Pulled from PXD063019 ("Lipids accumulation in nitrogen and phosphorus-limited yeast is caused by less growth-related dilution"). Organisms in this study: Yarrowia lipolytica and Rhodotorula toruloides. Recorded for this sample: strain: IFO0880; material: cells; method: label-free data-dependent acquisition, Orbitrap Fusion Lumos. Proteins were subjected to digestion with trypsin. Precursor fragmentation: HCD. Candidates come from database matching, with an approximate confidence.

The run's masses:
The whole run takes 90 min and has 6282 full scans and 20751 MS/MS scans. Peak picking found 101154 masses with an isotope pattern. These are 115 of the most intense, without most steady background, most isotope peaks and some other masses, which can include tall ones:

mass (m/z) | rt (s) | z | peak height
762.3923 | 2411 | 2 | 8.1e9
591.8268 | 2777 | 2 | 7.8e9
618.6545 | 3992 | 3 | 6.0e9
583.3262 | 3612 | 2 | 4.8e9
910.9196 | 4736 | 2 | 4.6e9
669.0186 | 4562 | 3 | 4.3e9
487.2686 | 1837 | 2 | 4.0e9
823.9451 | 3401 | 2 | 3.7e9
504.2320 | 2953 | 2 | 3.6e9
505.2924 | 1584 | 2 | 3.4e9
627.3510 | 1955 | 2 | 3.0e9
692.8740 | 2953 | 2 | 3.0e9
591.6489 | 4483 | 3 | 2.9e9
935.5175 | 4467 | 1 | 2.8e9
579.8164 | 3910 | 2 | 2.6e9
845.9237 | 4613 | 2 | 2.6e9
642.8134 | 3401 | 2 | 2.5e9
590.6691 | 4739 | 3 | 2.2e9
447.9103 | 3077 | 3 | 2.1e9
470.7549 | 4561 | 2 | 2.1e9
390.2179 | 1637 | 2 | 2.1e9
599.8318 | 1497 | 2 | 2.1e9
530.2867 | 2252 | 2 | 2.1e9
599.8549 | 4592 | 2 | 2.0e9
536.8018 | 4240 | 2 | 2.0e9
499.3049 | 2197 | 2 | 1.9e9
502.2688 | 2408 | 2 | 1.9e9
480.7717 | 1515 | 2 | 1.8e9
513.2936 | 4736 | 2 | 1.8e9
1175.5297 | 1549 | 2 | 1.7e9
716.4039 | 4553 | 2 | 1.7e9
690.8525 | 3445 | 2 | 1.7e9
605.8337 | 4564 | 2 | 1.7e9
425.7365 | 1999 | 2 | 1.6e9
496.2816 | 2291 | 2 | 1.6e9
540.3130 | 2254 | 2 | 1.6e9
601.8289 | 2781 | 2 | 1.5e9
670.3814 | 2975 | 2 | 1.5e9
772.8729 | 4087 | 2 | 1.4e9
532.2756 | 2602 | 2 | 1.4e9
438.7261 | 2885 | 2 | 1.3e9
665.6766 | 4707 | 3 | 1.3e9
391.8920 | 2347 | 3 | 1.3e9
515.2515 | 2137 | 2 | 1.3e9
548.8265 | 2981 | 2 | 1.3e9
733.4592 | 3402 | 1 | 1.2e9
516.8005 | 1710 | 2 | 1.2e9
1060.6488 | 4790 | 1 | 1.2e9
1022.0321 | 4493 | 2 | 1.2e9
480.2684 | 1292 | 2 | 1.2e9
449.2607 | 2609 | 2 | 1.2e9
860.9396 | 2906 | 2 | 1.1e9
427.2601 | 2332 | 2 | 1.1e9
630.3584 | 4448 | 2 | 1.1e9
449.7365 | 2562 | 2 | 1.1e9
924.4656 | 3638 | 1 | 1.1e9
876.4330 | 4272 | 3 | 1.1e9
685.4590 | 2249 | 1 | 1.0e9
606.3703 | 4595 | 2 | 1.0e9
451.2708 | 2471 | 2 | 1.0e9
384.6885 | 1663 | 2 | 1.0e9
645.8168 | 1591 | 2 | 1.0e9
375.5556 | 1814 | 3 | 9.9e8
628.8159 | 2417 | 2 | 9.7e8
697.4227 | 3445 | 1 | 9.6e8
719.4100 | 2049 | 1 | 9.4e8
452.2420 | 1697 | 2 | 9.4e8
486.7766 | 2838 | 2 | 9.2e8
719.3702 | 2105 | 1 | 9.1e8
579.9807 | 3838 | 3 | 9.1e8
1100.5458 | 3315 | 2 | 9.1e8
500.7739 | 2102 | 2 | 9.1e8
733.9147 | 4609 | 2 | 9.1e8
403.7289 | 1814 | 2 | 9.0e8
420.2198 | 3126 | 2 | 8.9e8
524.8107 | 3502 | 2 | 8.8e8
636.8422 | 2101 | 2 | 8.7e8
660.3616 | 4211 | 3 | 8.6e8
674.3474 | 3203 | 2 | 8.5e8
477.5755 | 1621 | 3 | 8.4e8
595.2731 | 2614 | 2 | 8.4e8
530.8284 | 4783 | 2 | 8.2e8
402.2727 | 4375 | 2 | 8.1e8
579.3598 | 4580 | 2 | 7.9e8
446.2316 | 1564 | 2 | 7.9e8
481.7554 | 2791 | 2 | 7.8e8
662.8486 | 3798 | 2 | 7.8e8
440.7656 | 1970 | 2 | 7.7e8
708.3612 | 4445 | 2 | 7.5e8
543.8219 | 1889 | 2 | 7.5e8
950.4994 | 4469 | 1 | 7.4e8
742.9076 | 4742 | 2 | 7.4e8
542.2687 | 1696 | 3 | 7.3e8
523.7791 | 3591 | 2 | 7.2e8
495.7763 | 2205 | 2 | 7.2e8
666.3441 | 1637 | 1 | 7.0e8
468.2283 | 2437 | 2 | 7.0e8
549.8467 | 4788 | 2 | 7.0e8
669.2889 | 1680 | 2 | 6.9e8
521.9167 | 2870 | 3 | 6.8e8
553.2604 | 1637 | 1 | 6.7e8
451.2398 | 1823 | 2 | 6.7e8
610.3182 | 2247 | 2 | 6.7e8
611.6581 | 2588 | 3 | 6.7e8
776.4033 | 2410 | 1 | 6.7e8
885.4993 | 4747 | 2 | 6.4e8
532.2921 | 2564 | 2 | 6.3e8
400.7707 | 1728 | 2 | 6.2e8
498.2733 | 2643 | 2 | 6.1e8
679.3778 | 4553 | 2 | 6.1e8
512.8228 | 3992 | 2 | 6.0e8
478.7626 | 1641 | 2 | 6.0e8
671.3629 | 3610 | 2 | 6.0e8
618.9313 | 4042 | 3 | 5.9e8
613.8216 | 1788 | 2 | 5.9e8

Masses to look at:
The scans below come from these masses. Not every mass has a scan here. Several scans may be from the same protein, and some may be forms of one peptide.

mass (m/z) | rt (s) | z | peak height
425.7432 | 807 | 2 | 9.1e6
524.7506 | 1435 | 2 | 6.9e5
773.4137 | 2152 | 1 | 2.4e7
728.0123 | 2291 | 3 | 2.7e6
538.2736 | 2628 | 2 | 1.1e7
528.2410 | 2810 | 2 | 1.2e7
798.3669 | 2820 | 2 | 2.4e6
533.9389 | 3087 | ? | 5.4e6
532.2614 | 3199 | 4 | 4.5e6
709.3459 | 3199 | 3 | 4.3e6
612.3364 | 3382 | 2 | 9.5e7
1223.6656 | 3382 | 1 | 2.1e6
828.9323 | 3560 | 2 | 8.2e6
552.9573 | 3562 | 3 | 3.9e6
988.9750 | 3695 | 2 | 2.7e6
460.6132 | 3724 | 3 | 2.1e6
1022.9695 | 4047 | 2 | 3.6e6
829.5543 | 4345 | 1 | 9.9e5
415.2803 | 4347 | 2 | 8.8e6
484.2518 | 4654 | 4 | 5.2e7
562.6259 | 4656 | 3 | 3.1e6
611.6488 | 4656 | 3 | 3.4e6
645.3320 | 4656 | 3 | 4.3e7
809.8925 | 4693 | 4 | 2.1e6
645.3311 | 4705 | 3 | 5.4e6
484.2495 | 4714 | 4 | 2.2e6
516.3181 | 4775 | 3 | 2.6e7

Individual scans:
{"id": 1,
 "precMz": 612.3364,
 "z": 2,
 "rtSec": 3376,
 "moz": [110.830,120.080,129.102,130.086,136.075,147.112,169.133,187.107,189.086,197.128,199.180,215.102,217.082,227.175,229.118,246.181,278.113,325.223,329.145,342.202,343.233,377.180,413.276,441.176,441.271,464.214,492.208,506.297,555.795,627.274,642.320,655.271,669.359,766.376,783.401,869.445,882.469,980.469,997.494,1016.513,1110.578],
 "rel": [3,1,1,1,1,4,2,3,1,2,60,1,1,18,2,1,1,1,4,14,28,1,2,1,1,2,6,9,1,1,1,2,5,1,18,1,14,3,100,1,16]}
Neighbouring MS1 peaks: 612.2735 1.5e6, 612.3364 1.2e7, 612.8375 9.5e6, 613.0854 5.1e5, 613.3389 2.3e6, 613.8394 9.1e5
Interpretation: IIDVNYYPVK
How sure: secure
Alternatives: -
Source protein: Ribonucleoside-diphosphate reductase (AAT19DRAFT_11290, A0A2S9ZXT2)
Fragment annotation:
- 147.112: y1
- 246.181: y2
- 343.233: y3
- 506.297: y4
- 669.359: y5
- 783.401: y6
- 882.469: y7
- 997.494: y8
- 1110.578: y9
- 555.795: y9 2+
- 227.175: b2
- 342.202: b3
- 441.271: b4
- 129.102: y1-H2O
- 130.086: y1-NH3
- 325.223: y3-H2O
- 766.376: y6-NH3
- 980.469: y8-NH3
- 199.180: a2
- 413.276: a4
- 169.133: int. PV-CO
- 187.107: int. DV-CO
- 197.128: int. PV
- 215.102: int. DV
- 229.118: int. ID
- 278.113: int. NY
- 329.145: int. DVN
- 377.180: int. VNY
- 441.176: int. NYY
- 492.208: int. DVNY
- 136.075: Imm-Y

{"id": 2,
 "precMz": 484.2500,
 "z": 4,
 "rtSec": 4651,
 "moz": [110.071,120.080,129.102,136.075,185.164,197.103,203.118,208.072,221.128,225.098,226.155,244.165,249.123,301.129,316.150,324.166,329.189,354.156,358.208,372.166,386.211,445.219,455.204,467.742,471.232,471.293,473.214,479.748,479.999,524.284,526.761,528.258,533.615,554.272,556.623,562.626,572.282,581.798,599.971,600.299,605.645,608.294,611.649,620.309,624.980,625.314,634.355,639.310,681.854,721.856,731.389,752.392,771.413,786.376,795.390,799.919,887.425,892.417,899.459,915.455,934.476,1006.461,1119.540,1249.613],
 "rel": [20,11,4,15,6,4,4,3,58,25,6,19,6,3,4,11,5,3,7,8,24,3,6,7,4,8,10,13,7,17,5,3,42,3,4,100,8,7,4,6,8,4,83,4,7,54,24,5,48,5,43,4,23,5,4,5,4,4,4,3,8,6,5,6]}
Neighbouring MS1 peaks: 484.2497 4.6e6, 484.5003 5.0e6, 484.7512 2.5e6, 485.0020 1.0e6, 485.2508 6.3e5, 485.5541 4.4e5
Interpretation: TFSHVISDLYHYINPK
How sure: secure
Alternatives: -
Source protein: Ribonucleoside-diphosphate reductase (AAT19DRAFT_11290, A0A2S9ZXT2)
Fragment annotation:
- 244.165: y2
- 358.208: y3
- 471.293: y4
- 634.355: y5
- 771.413: y6
- 386.211: y6 2+
- 934.476: y7
- 467.742: y7 2+
- 524.284: y8 2+
- 581.798: y9 2+
- 1249.613: y10
- 625.314: y10 2+
- 681.854: y11 2+
- 731.389: y12 2+
- 799.919: y13 2+
- 533.615: y13 3+
- 562.626: y14 3+
- 611.649: y15 3+
- 249.123: b2
- 473.214: b4
- 572.282: b5
- 887.425: b8
- 129.102: y1-H2O
- 226.155: y2-H2O
- 455.204: b4-H2O
- 554.272: b5-H2O
- 221.128: a2
- 445.219: a4
- 479.748: prec-H2O 4+
- 197.103: int. SH-CO
- 225.098: int. SH
- 301.129: int. YH
- 316.150: int. ISD
- 324.166: int. SHV
- 354.156: int. FSH-H2O
- 372.166: int. FSH
- 471.232: int. FSHV
- 528.258: int. HYIN
- 110.071: Imm-H
- 120.080: Imm-F
- 136.075: Imm-Y
- 479.999: prec-H2O 4+ 13C

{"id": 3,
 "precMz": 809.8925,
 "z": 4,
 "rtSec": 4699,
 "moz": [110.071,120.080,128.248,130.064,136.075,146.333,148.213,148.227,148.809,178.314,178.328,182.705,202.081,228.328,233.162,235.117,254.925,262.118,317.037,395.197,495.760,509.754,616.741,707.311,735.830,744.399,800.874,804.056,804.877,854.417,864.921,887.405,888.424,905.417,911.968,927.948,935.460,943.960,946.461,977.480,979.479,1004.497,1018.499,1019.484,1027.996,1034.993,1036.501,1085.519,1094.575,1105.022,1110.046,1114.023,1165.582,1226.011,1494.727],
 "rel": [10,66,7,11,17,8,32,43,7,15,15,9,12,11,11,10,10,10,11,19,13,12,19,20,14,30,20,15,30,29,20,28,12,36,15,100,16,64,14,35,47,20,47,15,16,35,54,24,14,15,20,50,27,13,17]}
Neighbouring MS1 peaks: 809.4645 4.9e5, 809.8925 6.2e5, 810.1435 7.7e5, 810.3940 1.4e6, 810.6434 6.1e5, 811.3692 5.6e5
Interpretation: YFTHASPTLFNAGTPHPQLSSC[Nethylmaleimide]FLVTM[Oxidation]K
How sure: probable
Alternatives: -
Source protein: Ribonucleoside-diphosphate reductase (AAT19DRAFT_11290, A0A2S9ZXT2)
Fragment annotation:
- 395.197: y3
- 1494.727: y12
- 864.921: y14 2+
- 943.960: y16 2+
- 979.479: y17 2+
- 1036.501: y18 2+
- 1110.046: y19 2+
- 707.311: b6
- 905.417: b8
- 1018.499: b9
- 509.754: b9 2+
- 1165.582: b10
- 935.460: y16-NH3 2+
- 1004.497: y18-CH4SO 2+
- 1027.996: y18-NH3 2+
- 887.405: b8-H2O
- 235.117: int. PH
- 262.118: int. FN
- 110.071: Imm-H
- 120.080: Imm-F
- 136.075: Imm-Y

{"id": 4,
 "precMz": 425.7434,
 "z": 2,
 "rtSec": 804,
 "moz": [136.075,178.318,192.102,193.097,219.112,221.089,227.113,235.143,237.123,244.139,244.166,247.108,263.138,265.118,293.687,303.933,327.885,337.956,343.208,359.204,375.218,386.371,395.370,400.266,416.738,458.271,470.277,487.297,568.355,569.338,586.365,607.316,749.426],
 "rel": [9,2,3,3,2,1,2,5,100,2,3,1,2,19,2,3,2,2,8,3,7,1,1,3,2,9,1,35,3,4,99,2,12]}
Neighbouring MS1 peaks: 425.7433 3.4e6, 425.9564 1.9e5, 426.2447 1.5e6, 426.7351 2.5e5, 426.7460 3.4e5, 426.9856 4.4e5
Interpretation: TYVSRPK
How sure: probable
Alternatives: -
Source protein: Alpha/Beta hydrolase fold (FGENESH: predicted gene_15.184, A0A0K3CQQ8)
Fragment annotation:
- 244.166: y2
- 400.266: y3
- 487.297: y4
- 586.365: y5
- 293.687: y5 2+
- 749.426: y6
- 375.218: y6 2+
- 265.118: b2
- 607.316: b5
- 568.355: y5-H2O
- 569.338: y5-NH3
- 247.108: b2-H2O
- 237.123: a2
- 416.738: prec-H2O 2+
- 235.143: int. YV-CO
- 244.139: int. SR
- 263.138: int. YV
- 343.208: int. VSR
- 136.075: Imm-Y

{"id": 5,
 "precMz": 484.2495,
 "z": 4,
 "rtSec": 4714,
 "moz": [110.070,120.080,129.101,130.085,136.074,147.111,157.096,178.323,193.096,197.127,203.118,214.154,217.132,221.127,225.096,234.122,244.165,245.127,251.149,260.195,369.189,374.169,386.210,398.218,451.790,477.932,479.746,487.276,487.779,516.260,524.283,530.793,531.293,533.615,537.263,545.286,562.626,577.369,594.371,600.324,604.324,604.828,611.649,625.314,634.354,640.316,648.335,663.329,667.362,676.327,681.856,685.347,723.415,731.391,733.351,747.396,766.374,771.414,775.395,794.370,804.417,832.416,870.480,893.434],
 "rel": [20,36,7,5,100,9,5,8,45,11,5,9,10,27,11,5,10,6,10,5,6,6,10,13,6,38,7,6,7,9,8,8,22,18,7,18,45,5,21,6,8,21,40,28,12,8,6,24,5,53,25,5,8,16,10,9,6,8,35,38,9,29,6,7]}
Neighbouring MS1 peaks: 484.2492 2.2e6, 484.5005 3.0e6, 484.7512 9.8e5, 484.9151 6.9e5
Same precursor as scan 2. Shared peaks include scan 2's y6 2+, y8 2+, y10 2+, y11 2+, y12 2+, y13 3+, y14 3+ and y15 3+.
Interpretation: TFSHVISDLYHYINPK
How sure: secure
Alternatives: -
Source protein: Ribonucleoside-diphosphate reductase (AAT19DRAFT_11290, A0A2S9ZXT2)
Fragment annotation:
- 147.111: y1
- 244.165: y2
- 634.354: y5
- 771.414: y6
- 386.210: y6 2+
- 524.283: y8 2+
- 625.314: y10 2+
- 681.856: y11 2+
- 731.391: y12 2+
- 533.615: y13 3+
- 562.626: y14 3+
- 611.649: y15 3+
- 129.101: y1-H2O
- 130.085: y1-NH3
- 667.362: b6-H2O
- 221.127: a2
- 479.746: prec-H2O 4+
- 225.096: int. SH
- 110.070: Imm-H
- 120.080: Imm-F
- 136.074: Imm-Y

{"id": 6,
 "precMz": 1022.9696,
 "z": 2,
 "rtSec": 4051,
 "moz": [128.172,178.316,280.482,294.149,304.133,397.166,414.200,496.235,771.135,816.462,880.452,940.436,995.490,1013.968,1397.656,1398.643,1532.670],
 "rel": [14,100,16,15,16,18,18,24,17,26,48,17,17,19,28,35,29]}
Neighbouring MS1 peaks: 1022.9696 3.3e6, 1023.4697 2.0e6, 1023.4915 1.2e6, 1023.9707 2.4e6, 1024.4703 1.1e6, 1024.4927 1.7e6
Interpretation: QADVVMENYDPAFASIM[Oxidation]K
How sure: probable
Alternatives: -
Source protein: Homoaconitase, mitochondrial (RHTO0S_02e06700g, A0A061AI12)
Fragment annotation:
- 294.149: y2
- 880.452: y8
- 995.490: y9
- 1532.670: y13
- 414.200: b4
- 816.462: y8-CH4SO
- 496.235: b5-NH3
- 1013.968: prec-H2O 2+

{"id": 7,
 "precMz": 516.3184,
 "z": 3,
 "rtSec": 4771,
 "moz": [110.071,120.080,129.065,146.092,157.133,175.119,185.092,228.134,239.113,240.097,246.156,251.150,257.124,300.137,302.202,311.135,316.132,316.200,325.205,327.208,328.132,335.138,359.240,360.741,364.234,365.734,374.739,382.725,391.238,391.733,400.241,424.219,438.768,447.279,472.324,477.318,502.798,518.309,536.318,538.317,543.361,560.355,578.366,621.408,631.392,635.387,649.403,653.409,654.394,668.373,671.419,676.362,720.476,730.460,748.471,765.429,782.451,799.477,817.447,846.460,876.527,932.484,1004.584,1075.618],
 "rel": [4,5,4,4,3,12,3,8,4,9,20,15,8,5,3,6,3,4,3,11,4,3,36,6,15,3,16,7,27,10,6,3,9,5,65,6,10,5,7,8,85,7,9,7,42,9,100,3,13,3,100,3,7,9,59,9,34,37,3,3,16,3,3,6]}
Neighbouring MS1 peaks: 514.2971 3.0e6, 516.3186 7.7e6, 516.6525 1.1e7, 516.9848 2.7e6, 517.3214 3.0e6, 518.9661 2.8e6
Interpretation: LHLLTAVQQALLAR
How sure: secure
Alternatives: -
Source protein: EKC/KEOPS complex subunit CGI121 (AAT19DRAFT_14045, A0A2T0AAH5)
Fragment annotation:
- 175.119: y1
- 246.156: y2
- 359.240: y3
- 472.324: y4
- 543.361: y5
- 671.419: y6
- 799.477: y7
- 400.241: y7 2+
- 251.150: b2
- 364.234: b3
- 477.318: b4
- 578.366: b5
- 649.403: b6
- 325.205: b6 2+
- 748.471: b7
- 374.739: b7 2+
- 876.527: b8
- 438.768: b8 2+
- 1004.584: b9
- 502.798: b9 2+
- 1075.618: b10
- 538.317: b10 2+
- 654.394: y6-NH3
- 782.451: y7-NH3
- 391.733: y7-NH3 2+
- 560.355: b5-H2O
- 631.392: b6-H2O
- 316.200: b6-H2O 2+
- 730.460: b7-H2O
- 365.734: b7-H2O 2+
- 621.408: a6
- 720.476: a7
- 228.134: int. VQ
- 257.124: int. QQ
- 110.071: Imm-H

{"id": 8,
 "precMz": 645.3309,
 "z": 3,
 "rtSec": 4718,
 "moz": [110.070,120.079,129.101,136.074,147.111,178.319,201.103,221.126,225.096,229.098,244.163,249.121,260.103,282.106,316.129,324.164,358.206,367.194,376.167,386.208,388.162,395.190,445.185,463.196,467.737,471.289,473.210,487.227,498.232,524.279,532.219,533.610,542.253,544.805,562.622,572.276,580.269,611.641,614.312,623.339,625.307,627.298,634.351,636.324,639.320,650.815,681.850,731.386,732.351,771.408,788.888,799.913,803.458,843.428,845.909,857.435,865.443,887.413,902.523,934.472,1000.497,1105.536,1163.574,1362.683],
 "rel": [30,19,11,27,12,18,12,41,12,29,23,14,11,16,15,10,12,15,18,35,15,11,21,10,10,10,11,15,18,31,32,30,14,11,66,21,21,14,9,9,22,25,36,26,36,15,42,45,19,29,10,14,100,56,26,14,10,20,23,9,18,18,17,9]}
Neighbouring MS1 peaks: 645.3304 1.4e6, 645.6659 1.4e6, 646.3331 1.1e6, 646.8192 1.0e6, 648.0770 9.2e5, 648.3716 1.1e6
The same neutral mass as scan 2, at another charge. Recurring here: that scan's y8 2+, y10 2+, y11 2+, y12 2+, y13 2+, y13 3+, y14 3+ and y15 3+.
Interpretation: TFSHVISDLYHYINPK
How sure: secure
Alternatives: -
Source protein: Ribonucleoside-diphosphate reductase (AAT19DRAFT_11290, A0A2S9ZXT2)
Fragment annotation:
- 147.111: y1
- 244.163: y2
- 358.206: y3
- 471.289: y4
- 634.351: y5
- 771.408: y6
- 386.208: y6 2+
- 934.472: y7
- 467.737: y7 2+
- 524.279: y8 2+
- 625.307: y10 2+
- 1362.683: y11
- 681.850: y11 2+
- 731.386: y12 2+
- 799.913: y13 2+
- 533.610: y13 3+
- 843.428: y14 2+
- 562.622: y14 3+
- 611.641: y15 3+
- 249.121: b2
- 473.210: b4
- 572.276: b5
- 887.413: b8
- 1000.497: b9
- 1163.574: b10
- 650.815: b11 2+
- 732.351: b12 2+
- 788.888: b13 2+
- 845.909: b14 2+
- 129.101: y1-H2O
- 221.126: a2
- 639.320: prec-H2O 3+
- 225.096: int. SH
- 324.164: int. SHV
- 110.070: Imm-H
- 120.079: Imm-F
- 136.074: Imm-Y

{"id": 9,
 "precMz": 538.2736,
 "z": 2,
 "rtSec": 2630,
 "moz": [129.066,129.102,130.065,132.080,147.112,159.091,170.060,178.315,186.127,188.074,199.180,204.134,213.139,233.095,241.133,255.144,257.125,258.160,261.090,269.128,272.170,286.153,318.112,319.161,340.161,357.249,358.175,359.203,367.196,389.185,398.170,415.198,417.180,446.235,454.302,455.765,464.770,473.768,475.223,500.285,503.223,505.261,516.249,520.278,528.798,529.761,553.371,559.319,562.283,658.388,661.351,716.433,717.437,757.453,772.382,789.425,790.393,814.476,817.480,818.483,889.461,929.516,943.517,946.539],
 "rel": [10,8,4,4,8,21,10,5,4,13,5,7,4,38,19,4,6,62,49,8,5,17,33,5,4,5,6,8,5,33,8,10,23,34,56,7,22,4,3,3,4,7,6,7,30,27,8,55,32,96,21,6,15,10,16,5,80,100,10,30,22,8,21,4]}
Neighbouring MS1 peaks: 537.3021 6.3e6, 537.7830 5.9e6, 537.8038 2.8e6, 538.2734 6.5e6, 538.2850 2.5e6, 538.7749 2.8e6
Interpretation: WVEVGSVDGK
How sure: secure
Alternatives: -
Source protein: Homoaconitase, mitochondrial (RHTO0S_02e06700g, A0A061AI12)
Fragment annotation:
- 147.112: y1
- 204.134: y2
- 319.161: y3
- 505.261: y5
- 562.283: y6
- 661.351: y7
- 790.393: y8
- 889.461: y9
- 286.153: b2
- 415.198: b3
- 129.102: y1-H2O
- 772.382: y8-H2O
- 258.160: a2
- 529.761: prec-NH3 2+
- 159.091: Imm-W

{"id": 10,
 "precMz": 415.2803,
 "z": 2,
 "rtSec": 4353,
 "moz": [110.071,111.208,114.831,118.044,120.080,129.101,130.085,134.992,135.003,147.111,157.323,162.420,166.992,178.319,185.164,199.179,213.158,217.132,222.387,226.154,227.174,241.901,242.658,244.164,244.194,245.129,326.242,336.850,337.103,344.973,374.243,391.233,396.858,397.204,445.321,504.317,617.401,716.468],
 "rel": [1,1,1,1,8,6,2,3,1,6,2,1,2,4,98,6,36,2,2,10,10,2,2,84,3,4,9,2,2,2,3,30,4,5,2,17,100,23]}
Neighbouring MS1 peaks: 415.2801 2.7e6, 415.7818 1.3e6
Interpretation: LVLLFPK
How sure: secure
Alternatives: -
Source protein: BY PROTMAP: gi|342320687|gb|EGU12626.1| Cholinephosphotransferase [Rhodotorula glutinis ATCC 204091] (FGENESH: predicted gene_1.643, A0A0K3C857)
Fragment annotation:
- 147.111: y1
- 244.164: y2
- 391.233: y3
- 504.317: y4
- 617.401: y5
- 716.468: y6
- 213.158: b2
- 326.242: b3
- 129.101: y1-H2O
- 130.085: y1-NH3
- 226.154: y2-H2O
- 185.164: a2
- 199.179: int. LL-CO
- 217.132: int. FP-CO
- 227.174: int. LL
- 245.129: int. FP
- 374.243: int. LLF
- 120.080: Imm-F

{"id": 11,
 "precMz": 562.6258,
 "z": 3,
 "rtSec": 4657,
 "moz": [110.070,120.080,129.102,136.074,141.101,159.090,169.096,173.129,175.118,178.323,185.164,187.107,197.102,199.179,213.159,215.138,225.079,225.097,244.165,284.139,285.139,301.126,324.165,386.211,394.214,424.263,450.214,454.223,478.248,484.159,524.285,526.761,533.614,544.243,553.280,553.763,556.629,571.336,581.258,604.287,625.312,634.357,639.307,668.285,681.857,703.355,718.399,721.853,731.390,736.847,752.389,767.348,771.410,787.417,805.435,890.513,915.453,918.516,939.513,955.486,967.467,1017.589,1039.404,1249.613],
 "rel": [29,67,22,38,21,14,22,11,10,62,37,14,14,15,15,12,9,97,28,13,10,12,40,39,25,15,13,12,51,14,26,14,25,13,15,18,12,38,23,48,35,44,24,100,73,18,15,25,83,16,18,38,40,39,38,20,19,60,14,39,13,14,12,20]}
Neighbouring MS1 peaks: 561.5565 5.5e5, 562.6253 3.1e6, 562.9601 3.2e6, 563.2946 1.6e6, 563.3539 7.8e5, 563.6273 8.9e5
Compared with scan 5, this peptide measures about 248.11 Da lighter. The peaks in common include scan 5's y2, y5, y6, y6 2+, y10 2+, y11 2+, y12 2+ and y13 3+.
Interpretation: SHVISDLYHYINPK
How sure: secure
Alternatives: -
Source protein: Ribonucleoside-diphosphate reductase (AAT19DRAFT_11290, A0A2S9ZXT2)
Fragment annotation:
- 244.165: y2
- 634.357: y5
- 771.410: y6
- 386.211: y6 2+
- 1249.613: y10
- 625.312: y10 2+
- 681.857: y11 2+
- 731.390: y12 2+
- 533.614: y13 3+
- 225.097: b2
- 324.165: b3
- 524.285: b5
- 639.307: b6
- 752.389: b7
- 915.453: b8
- 526.761: b9 2+
- 721.853: b12 2+
- 129.102: y1-H2O
- 197.102: a2
- 556.629: prec-H2O 3+
- 110.070: Imm-H
- 136.074: Imm-Y

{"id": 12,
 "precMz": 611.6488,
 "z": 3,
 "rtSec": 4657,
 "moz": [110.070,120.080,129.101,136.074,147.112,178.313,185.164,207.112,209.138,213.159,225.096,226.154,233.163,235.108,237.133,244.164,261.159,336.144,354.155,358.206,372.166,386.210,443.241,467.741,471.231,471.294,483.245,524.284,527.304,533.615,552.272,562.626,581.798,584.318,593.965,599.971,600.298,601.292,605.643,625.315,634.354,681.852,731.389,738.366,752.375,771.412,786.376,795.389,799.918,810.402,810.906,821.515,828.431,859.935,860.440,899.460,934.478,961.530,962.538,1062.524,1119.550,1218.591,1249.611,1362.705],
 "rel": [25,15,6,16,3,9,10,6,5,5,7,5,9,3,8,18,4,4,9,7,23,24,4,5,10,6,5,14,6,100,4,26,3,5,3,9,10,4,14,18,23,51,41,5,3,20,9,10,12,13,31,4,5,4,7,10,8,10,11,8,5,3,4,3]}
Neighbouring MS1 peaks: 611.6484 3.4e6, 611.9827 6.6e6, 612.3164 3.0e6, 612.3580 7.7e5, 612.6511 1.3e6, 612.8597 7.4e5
Compared with scan 5, the neutral mass is about 101.04 Da lighter. The peaks in common include that scan's y6, y6 2+, y8 2+, y10 2+, y11 2+, y12 2+, y13 3+ and y14 3+.
Interpretation: FSHVISDLYHYINPK
How sure: secure
Alternatives: -
Source protein: Ribonucleoside-diphosphate reductase (AAT19DRAFT_11290, A0A2S9ZXT2)
Fragment annotation:
- 147.112: y1
- 244.164: y2
- 358.206: y3
- 471.294: y4
- 634.354: y5
- 771.412: y6
- 386.210: y6 2+
- 934.478: y7
- 467.741: y7 2+
- 524.284: y8 2+
- 581.798: y9 2+
- 1249.611: y10
- 625.315: y10 2+
- 1362.705: y11
- 681.852: y11 2+
- 731.389: y12 2+
- 799.918: y13 2+
- 533.615: y13 3+
- 562.626: y14 3+
- 235.108: b2
- 372.166: b3
- 471.231: b4
- 584.318: b5
- 786.376: b7
- 899.460: b8
- 1062.524: b9
- 600.298: b10 2+
- 738.366: b12 2+
- 795.389: b13 2+
- 129.101: y1-H2O
- 226.154: y2-H2O
- 354.155: b3-H2O
- 207.112: a2
- 443.241: a4
- 605.643: prec-H2O 3+
- 185.164: int. VI-CO
- 209.138: int. HV-CO
- 213.159: int. VI
- 225.096: int. SH
- 237.133: int. HV
- 110.070: Imm-H
- 120.080: Imm-F
- 136.074: Imm-Y

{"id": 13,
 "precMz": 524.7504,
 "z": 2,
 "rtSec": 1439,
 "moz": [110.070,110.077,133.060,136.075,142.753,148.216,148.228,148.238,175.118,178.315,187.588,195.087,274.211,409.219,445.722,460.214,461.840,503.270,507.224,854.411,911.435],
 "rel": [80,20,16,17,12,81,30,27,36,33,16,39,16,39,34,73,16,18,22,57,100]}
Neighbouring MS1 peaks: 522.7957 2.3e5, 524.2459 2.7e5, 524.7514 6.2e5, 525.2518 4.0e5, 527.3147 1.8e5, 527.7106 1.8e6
Interpretation: not identified

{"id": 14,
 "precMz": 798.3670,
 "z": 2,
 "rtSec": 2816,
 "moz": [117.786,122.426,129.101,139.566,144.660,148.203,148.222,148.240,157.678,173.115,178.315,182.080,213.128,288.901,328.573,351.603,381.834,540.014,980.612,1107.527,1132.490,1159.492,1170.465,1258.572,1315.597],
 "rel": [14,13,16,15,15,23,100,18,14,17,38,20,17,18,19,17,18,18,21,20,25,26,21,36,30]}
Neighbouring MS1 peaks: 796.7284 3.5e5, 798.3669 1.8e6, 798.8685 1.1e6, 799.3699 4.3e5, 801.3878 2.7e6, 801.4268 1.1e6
Interpretation: NSGTEGGDRGDLVGVY
How sure: probable
Alternatives: -
Source protein: Alpha/Beta hydrolase fold (AAT19DRAFT_11473, A0A2S9ZWW3)
Fragment annotation:
- 182.080: y1
- 1107.527: y11
- 1159.492: b12
- 1258.572: b13
- 1315.597: b14

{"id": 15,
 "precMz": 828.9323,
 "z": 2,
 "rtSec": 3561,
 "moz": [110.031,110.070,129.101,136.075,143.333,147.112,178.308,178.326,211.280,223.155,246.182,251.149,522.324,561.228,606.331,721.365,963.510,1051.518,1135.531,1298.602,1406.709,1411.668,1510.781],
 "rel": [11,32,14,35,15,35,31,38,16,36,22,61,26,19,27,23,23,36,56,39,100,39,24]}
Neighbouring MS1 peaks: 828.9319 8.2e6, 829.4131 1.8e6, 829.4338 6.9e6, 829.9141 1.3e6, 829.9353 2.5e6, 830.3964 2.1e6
Interpretation: HLNQLDEGVEYIVK
How sure: secure
Alternatives: -
Source protein: Ribonuclease H-like domain-containing protein (AAT19DRAFT_12550, A0A2T0AGK9)
Fragment annotation:
- 147.112: y1
- 246.182: y2
- 522.324: y4
- 1051.518: y9
- 1406.709: y12
- 251.149: b2
- 606.331: b5
- 721.365: b6
- 1135.531: b10
- 1298.602: b11
- 1411.668: b12
- 1510.781: b13
- 129.101: y1-H2O
- 223.155: a2
- 110.070: Imm-H
- 136.075: Imm-Y

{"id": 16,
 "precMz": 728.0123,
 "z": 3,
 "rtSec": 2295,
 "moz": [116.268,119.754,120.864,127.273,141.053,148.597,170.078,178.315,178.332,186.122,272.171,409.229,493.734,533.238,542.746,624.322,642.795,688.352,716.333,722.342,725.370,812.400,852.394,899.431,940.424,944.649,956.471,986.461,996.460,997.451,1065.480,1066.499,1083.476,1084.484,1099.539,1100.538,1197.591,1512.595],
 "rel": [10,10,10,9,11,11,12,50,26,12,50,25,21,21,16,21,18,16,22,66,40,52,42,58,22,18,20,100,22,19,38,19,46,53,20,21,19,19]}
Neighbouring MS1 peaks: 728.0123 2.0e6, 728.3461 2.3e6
Interpretation: RFEFGGSASGSLSSSTSQHPR
How sure: secure
Alternatives: -
Source protein: Homoaconitase, mitochondrial (RHTO0S_02e06700g, A0A061AI12)
Fragment annotation:
- 272.171: y2
- 409.229: y3
- 624.322: y5
- 725.370: y6
- 812.400: y7
- 899.431: y8
- 986.461: y9
- 493.734: y9 2+
- 1099.539: y10
- 852.394: b8
- 996.460: b10
- 1083.476: b11
- 1065.480: b11-H2O
- 533.238: b11-H2O 2+
- 722.342: prec-NH3 3+
- 1084.484: b11 13C
- 1100.538: y10 13C

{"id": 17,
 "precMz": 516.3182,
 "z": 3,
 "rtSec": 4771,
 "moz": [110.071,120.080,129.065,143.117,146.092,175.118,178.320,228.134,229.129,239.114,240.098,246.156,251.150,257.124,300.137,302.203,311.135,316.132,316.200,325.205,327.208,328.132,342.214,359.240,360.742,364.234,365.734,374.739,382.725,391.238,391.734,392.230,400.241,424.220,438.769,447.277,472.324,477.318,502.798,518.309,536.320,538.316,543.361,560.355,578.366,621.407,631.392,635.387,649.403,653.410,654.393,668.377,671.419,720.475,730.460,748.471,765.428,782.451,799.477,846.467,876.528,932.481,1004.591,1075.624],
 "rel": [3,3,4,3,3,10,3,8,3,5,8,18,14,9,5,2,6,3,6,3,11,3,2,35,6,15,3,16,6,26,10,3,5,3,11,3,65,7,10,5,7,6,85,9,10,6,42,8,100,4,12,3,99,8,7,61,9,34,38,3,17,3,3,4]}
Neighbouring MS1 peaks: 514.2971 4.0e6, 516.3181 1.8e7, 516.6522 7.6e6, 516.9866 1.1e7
Same precursor as scan 7 and at about the same time. Shared peaks include scan 7's y1, y2, y3, y4, y5, y6, y7 and y7 2+.
Interpretation: LHLLTAVQQALLAR
How sure: secure
Alternatives: -
Source protein: EKC/KEOPS complex subunit CGI121 (AAT19DRAFT_14045, A0A2T0AAH5)
Fragment annotation:
- 175.118: y1
- 246.156: y2
- 359.240: y3
- 472.324: y4
- 543.361: y5
- 671.419: y6
- 799.477: y7
- 400.241: y7 2+
- 251.150: b2
- 364.234: b3
- 477.318: b4
- 578.366: b5
- 649.403: b6
- 325.205: b6 2+
- 748.471: b7
- 374.739: b7 2+
- 876.528: b8
- 438.769: b8 2+
- 1004.591: b9
- 502.798: b9 2+
- 1075.624: b10
- 538.316: b10 2+
- 229.129: y2-NH3
- 342.214: y3-NH3
- 654.393: y6-NH3
- 782.451: y7-NH3
- 560.355: b5-H2O
- 631.392: b6-H2O
- 316.200: b6-H2O 2+
- 730.460: b7-H2O
- 365.734: b7-H2O 2+
- 621.407: a6
- 720.475: a7
- 228.134: int. VQ
- 257.124: int. QQ
- 110.071: Imm-H

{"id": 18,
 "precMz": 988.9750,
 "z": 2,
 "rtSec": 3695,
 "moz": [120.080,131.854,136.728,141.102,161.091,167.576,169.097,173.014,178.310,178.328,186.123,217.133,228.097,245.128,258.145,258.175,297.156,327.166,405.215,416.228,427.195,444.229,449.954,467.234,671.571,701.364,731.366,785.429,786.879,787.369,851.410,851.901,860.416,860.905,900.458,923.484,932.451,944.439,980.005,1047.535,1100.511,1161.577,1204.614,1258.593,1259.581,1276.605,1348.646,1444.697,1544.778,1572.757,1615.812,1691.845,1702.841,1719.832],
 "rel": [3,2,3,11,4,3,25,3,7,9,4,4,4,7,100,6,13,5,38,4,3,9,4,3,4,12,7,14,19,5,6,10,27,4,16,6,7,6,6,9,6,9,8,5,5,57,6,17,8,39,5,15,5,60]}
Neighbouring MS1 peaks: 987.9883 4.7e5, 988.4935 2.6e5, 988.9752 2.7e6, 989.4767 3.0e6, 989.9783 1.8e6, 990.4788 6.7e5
Interpretation: ASSVQGVRDFNDPAQFPAA
How sure: secure
Alternatives: -
Source protein: 3-deoxy-7-phosphoheptulonate synthase (AAT19DRAFT_12155, A0A2T0AFG1)
Fragment annotation:
- 161.091: y2
- 258.145: y3
- 405.215: y4
- 701.364: y7
- 1348.646: y12
- 785.429: b8
- 900.458: b9
- 1047.535: b10
- 1161.577: b11
- 1276.605: b12
- 1444.697: b14
- 1572.757: b15
- 786.879: b15 2+
- 1719.832: b16
- 860.416: b16 2+
- 944.439: b18 2+
- 228.097: b3-H2O
- 327.166: b4-H2O
- 1258.593: b12-H2O
- 1259.581: b12-NH3
- 851.410: b16-H2O 2+
- 851.901: b16-NH3 2+
- 297.156: int. PAQ
- 444.229: int. PAQF
- 120.080: Imm-F

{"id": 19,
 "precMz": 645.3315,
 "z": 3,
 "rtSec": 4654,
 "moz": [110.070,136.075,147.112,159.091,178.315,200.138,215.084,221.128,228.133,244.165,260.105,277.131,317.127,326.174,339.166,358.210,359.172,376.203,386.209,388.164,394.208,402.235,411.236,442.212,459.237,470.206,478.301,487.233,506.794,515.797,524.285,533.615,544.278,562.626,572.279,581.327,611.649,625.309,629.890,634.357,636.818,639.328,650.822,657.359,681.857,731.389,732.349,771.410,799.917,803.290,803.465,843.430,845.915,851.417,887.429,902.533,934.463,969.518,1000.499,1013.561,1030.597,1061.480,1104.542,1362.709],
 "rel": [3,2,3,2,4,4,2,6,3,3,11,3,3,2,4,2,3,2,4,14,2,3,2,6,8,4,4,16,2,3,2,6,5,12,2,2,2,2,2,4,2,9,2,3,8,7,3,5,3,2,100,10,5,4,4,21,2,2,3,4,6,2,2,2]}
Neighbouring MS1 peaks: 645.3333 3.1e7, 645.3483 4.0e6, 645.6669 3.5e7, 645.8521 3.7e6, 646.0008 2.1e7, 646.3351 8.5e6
Same neutral mass as scan 2, in a different charge state and at about the same time. Recurring here: scan 2's y8 2+, y10 2+, y11 2+, y12 2+, y13 2+, y13 3+, y14 3+ and y15 3+.
Interpretation: TFSHVISDLYHYINPK
How sure: secure
Alternatives: -
Source protein: Ribonucleoside-diphosphate reductase (AAT19DRAFT_11290, A0A2S9ZXT2)
Fragment annotation:
- 147.112: y1
- 244.165: y2
- 358.210: y3
- 634.357: y5
- 771.410: y6
- 386.209: y6 2+
- 934.463: y7
- 524.285: y8 2+
- 625.309: y10 2+
- 1362.709: y11
- 681.857: y11 2+
- 731.389: y12 2+
- 799.917: y13 2+
- 533.615: y13 3+
- 843.430: y14 2+
- 562.626: y14 3+
- 611.649: y15 3+
- 572.279: b5
- 887.429: b8
- 1000.499: b9
- 650.822: b11 2+
- 732.349: b12 2+
- 845.915: b14 2+
- 459.237: y7-NH3 2+
- 221.128: a2
- 639.328: prec-H2O 3+
- 110.070: Imm-H
- 136.075: Imm-Y
Another precursor seems to contribute: AGMQVPLDFAIK [z=2] - b3 260.105, b4 388.164, y4 478.301, b5 487.233, y7 803.465, y8 902.533, y9 1030.597

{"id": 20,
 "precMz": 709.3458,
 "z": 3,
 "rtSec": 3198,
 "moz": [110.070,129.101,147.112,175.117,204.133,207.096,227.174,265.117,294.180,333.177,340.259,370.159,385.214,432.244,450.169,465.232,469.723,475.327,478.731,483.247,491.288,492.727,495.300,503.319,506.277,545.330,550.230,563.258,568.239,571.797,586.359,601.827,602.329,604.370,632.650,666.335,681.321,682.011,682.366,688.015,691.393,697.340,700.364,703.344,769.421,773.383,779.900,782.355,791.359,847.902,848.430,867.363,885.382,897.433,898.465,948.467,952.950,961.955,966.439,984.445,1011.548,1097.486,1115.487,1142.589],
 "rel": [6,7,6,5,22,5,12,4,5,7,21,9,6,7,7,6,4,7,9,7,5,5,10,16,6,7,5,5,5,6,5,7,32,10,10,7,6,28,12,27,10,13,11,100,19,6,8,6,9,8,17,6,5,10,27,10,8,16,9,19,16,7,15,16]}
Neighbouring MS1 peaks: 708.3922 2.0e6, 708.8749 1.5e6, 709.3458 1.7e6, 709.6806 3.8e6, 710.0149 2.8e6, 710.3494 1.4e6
Interpretation: ETAEHIM[Oxidation]GVMIESHLVEGK
How sure: secure
Alternatives: -
Source protein: 3-deoxy-7-phosphoheptulonate synthase (AAT19DRAFT_12155, A0A2T0AFG1)
Fragment annotation:
- 147.112: y1
- 204.133: y2
- 333.177: y3
- 432.244: y4
- 545.330: y5
- 769.421: y7
- 385.214: y7 2+
- 898.465: y8
- 1011.548: y9
- 506.277: y9 2+
- 1142.589: y10
- 571.797: y10 2+
- 779.900: y14 2+
- 848.430: y15 2+
- 948.467: y17 2+
- 632.650: y17 3+
- 666.335: y18 3+
- 568.239: b5
- 681.321: b6
- 885.382: b8
- 984.445: b9
- 492.727: b9 2+
- 1115.487: b10
- 791.359: b14 2+
- 847.902: b15 2+
- 897.433: b16 2+
- 961.955: b17 2+
- 129.101: y1-H2O
- 550.230: b5-H2O
- 867.363: b8-H2O
- 966.439: b9-H2O
- 1097.486: b10-H2O
- 782.355: b14-H2O 2+
- 952.950: b17-H2O 2+
- 688.015: prec-CH4SO 3+
- 703.344: prec-H2O 3+
- 110.070: Imm-H

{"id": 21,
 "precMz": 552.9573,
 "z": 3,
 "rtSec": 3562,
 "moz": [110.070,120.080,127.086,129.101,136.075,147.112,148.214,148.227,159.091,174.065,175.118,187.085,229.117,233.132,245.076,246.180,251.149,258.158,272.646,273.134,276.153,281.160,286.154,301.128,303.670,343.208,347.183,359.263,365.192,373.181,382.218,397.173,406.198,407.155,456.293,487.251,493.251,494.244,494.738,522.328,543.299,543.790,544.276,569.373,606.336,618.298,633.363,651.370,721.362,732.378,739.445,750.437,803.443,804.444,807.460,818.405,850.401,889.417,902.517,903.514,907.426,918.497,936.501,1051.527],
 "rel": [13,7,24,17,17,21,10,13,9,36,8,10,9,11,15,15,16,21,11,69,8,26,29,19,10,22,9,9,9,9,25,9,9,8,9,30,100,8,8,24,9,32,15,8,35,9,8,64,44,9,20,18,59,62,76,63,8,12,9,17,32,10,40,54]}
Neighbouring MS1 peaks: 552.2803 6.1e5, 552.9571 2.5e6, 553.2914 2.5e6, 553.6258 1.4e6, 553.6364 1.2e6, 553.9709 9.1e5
The same neutral mass as scan 15, at another charge and at about the same time. Recurring here: that scan's b2, b5, b6, y1, y2, y4 and y9.
Interpretation: HLNQLDEGVEYIVK
How sure: secure
Alternatives: -
Source protein: Ribonuclease H-like domain-containing protein (AAT19DRAFT_12550, A0A2T0AGK9)
Fragment annotation:
- 147.112: y1
- 246.180: y2
- 359.263: y3
- 522.328: y4
- 651.370: y5
- 750.437: y6
- 807.460: y7
- 936.501: y8
- 1051.527: y9
- 251.149: b2
- 365.192: b3
- 493.251: b4
- 606.336: b5
- 303.670: b5 2+
- 721.362: b6
- 850.401: b7
- 907.426: b8
- 129.101: y1-H2O
- 633.363: y5-H2O
- 918.497: y8-H2O
- 347.183: b3-H2O
- 889.417: b8-H2O
- 229.117: int. LD
- 245.076: int. DE
- 406.198: int. EYI
- 110.070: Imm-H
- 136.075: Imm-Y

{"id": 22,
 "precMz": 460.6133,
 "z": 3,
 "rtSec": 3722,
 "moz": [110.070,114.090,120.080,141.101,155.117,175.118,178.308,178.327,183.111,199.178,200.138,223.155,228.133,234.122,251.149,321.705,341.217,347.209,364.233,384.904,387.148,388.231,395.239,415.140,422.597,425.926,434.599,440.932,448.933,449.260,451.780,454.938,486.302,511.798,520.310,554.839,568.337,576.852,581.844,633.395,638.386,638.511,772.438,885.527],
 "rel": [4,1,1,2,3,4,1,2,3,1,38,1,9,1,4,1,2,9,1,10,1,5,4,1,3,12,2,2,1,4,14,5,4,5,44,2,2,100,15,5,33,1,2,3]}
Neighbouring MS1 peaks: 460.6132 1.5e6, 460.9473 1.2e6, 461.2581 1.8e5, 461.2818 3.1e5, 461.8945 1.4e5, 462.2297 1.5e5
Interpretation: NILHLFRPLTR
How sure: secure
Alternatives: -
Source protein: BY PROTMAP: gi|342320687|gb|EGU12626.1| Cholinephosphotransferase [Rhodotorula glutinis ATCC 204091] (FGENESH: predicted gene_1.643, A0A0K3C857)
Fragment annotation:
- 175.118: y1
- 486.302: y4
- 321.705: y5 2+
- 395.239: y6 2+
- 451.780: y7 2+
- 520.310: y8 2+
- 347.209: y8 3+
- 576.852: y9 2+
- 384.904: y9 3+
- 633.395: y10 2+
- 422.597: y10 3+
- 228.133: b2
- 341.217: b3
- 772.438: y6-NH3
- 885.527: y7-NH3
- 511.798: y8-NH3 2+
- 568.337: y9-NH3 2+
- 200.138: a2
- 454.938: prec-NH3 3+
- 223.155: int. LH-CO
- 251.149: int. LH
- 364.233: int. ILH
- 110.070: Imm-H
- 120.080: Imm-F

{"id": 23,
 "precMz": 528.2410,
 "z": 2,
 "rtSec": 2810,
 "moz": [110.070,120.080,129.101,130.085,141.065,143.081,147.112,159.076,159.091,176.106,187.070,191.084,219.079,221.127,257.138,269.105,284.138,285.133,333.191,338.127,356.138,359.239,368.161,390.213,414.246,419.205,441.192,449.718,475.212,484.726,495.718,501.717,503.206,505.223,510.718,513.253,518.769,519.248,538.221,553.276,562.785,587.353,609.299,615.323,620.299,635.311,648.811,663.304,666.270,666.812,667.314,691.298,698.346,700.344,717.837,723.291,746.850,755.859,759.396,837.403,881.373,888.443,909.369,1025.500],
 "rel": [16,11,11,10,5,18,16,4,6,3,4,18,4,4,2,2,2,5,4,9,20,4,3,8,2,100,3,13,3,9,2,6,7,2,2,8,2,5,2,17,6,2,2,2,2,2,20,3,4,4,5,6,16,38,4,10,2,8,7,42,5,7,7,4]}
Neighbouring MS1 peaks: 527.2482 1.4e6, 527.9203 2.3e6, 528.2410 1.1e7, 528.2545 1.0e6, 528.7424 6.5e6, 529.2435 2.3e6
Interpretation: SMHFYGWK
How sure: secure
Alternatives: -
Source protein: Ribonucleoside-diphosphate reductase (AAT19DRAFT_11290, A0A2S9ZXT2)
Fragment annotation:
- 147.112: y1
- 333.191: y2
- 390.213: y3
- 553.276: y4
- 700.344: y5
- 837.403: y6
- 419.205: y6 2+
- 484.726: y7 2+
- 219.079: b2
- 356.138: b3
- 503.206: b4
- 666.270: b5
- 723.291: b6
- 909.369: b7
- 129.101: y1-H2O
- 130.085: y1-NH3
- 338.127: b3-H2O
- 191.084: a2
- 475.212: a4
- 881.373: a7
- 257.138: int. HF-CO
- 269.105: int. MH
- 285.133: int. HF
- 368.161: int. FYG
- 110.070: Imm-H
- 120.080: Imm-F
- 159.091: Imm-W

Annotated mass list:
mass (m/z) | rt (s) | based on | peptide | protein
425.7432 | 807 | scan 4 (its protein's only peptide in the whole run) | TYVSRPK | Alpha/Beta hydrolase fold (A0A0K3CQQ8) (rests on one peptide)
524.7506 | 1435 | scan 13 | unassigned | -
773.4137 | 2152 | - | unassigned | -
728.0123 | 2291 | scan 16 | RFEFGGSASGSLSSSTSQHPR | Homoaconitase, mitochondrial (A0A061AI12)
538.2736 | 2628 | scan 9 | WVEVGSVDGK | Homoaconitase, mitochondrial (A0A061AI12)
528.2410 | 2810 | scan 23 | SMHFYGWK | Ribonucleoside-diphosphate reductase (A0A2S9ZXT2)
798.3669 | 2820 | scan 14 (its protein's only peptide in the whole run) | NSGTEGGDRGDLVGVY | Alpha/Beta hydrolase fold (A0A2S9ZWW3) (rests on one peptide)
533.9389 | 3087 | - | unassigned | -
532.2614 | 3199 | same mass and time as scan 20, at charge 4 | ETAEHIM[Oxidation]GVMIESHLVEGK | 3-deoxy-7-phosphoheptulonate synthase (A0A2T0AFG1)
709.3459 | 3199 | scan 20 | ETAEHIM[Oxidation]GVMIESHLVEGK | 3-deoxy-7-phosphoheptulonate synthase (A0A2T0AFG1)
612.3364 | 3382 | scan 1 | IIDVNYYPVK | Ribonucleoside-diphosphate reductase (A0A2S9ZXT2)
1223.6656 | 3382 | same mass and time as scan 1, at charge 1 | IIDVNYYPVK | Ribonucleoside-diphosphate reductase (A0A2S9ZXT2)
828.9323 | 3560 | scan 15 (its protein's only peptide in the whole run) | HLNQLDEGVEYIVK | Ribonuclease H-like domain-containing protein (A0A2T0AGK9) (rests on one peptide)
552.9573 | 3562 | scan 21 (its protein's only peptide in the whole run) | HLNQLDEGVEYIVK | Ribonuclease H-like domain-containing protein (A0A2T0AGK9) (rests on one peptide)
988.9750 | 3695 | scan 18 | ASSVQGVRDFNDPAQFPAA | 3-deoxy-7-phosphoheptulonate synthase (A0A2T0AFG1)
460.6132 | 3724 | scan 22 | NILHLFRPLTR | BY PROTMAP: gi|342320687|gb|EGU12626.1| Cholinephosphotransferase [Rhodotorula glutinis ATCC 204091] (A0A0K3C857)
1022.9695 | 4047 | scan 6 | QADVVMENYDPAFASIM[Oxidation]K | Homoaconitase, mitochondrial (A0A061AI12)
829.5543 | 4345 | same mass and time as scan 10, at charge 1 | LVLLFPK | BY PROTMAP: gi|342320687|gb|EGU12626.1| Cholinephosphotransferase [Rhodotorula glutinis ATCC 204091] (A0A0K3C857)
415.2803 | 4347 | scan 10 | LVLLFPK | BY PROTMAP: gi|342320687|gb|EGU12626.1| Cholinephosphotransferase [Rhodotorula glutinis ATCC 204091] (A0A0K3C857)
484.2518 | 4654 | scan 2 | TFSHVISDLYHYINPK | Ribonucleoside-diphosphate reductase (A0A2S9ZXT2)
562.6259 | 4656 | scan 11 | SHVISDLYHYINPK | Ribonucleoside-diphosphate reductase (A0A2S9ZXT2)
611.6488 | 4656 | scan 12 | FSHVISDLYHYINPK | Ribonucleoside-diphosphate reductase (A0A2S9ZXT2)
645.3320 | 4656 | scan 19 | TFSHVISDLYHYINPK | Ribonucleoside-diphosphate reductase (A0A2S9ZXT2)
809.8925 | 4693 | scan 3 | YFTHASPTLFNAGTPHPQLSSC[Nethylmaleimide]FLVTM[Oxidation]K | Ribonucleoside-diphosphate reductase (A0A2S9ZXT2)
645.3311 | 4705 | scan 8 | TFSHVISDLYHYINPK | Ribonucleoside-diphosphate reductase (A0A2S9ZXT2)
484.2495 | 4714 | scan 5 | TFSHVISDLYHYINPK | Ribonucleoside-diphosphate reductase (A0A2S9ZXT2)
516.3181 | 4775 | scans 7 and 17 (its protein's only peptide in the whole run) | LHLLTAVQQALLAR | EKC/KEOPS complex subunit CGI121 (A0A2T0AAH5) (rests on one peptide)

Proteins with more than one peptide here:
- Scans 1, 2, 3, 5, 8, 11, 12, 19 and 23: 6 peptides of Ribonucleoside-diphosphate reductase (AAT19DRAFT_11290, A0A2S9ZXT2). These scans cover residues 94-109, 198-225, 480-489 and 733-740 of its 932 residues.
- Scans 6, 9 and 16: 3 peptides of Homoaconitase, mitochondrial (RHTO0S_02e06700g, A0A061AI12). These scans cover residues 273-293, 552-569 and 675-684 of its 727 residues.
- Scans 10 and 22: 2 peptides of BY PROTMAP: gi|342320687|gb|EGU12626.1| Cholinephosphotransferase [Rhodotorula glutinis ATCC 204091] (FGENESH: predicted gene_1.643, A0A0K3C857). These scans cover residues 38-44 and 306-316 of its 500 residues.
- Scans 18 and 20: 2 peptides of 3-deoxy-7-phosphoheptulonate synthase (AAT19DRAFT_12155, A0A2T0AFG1). These scans cover residues 307-325 and 391-409 of its 409 residues.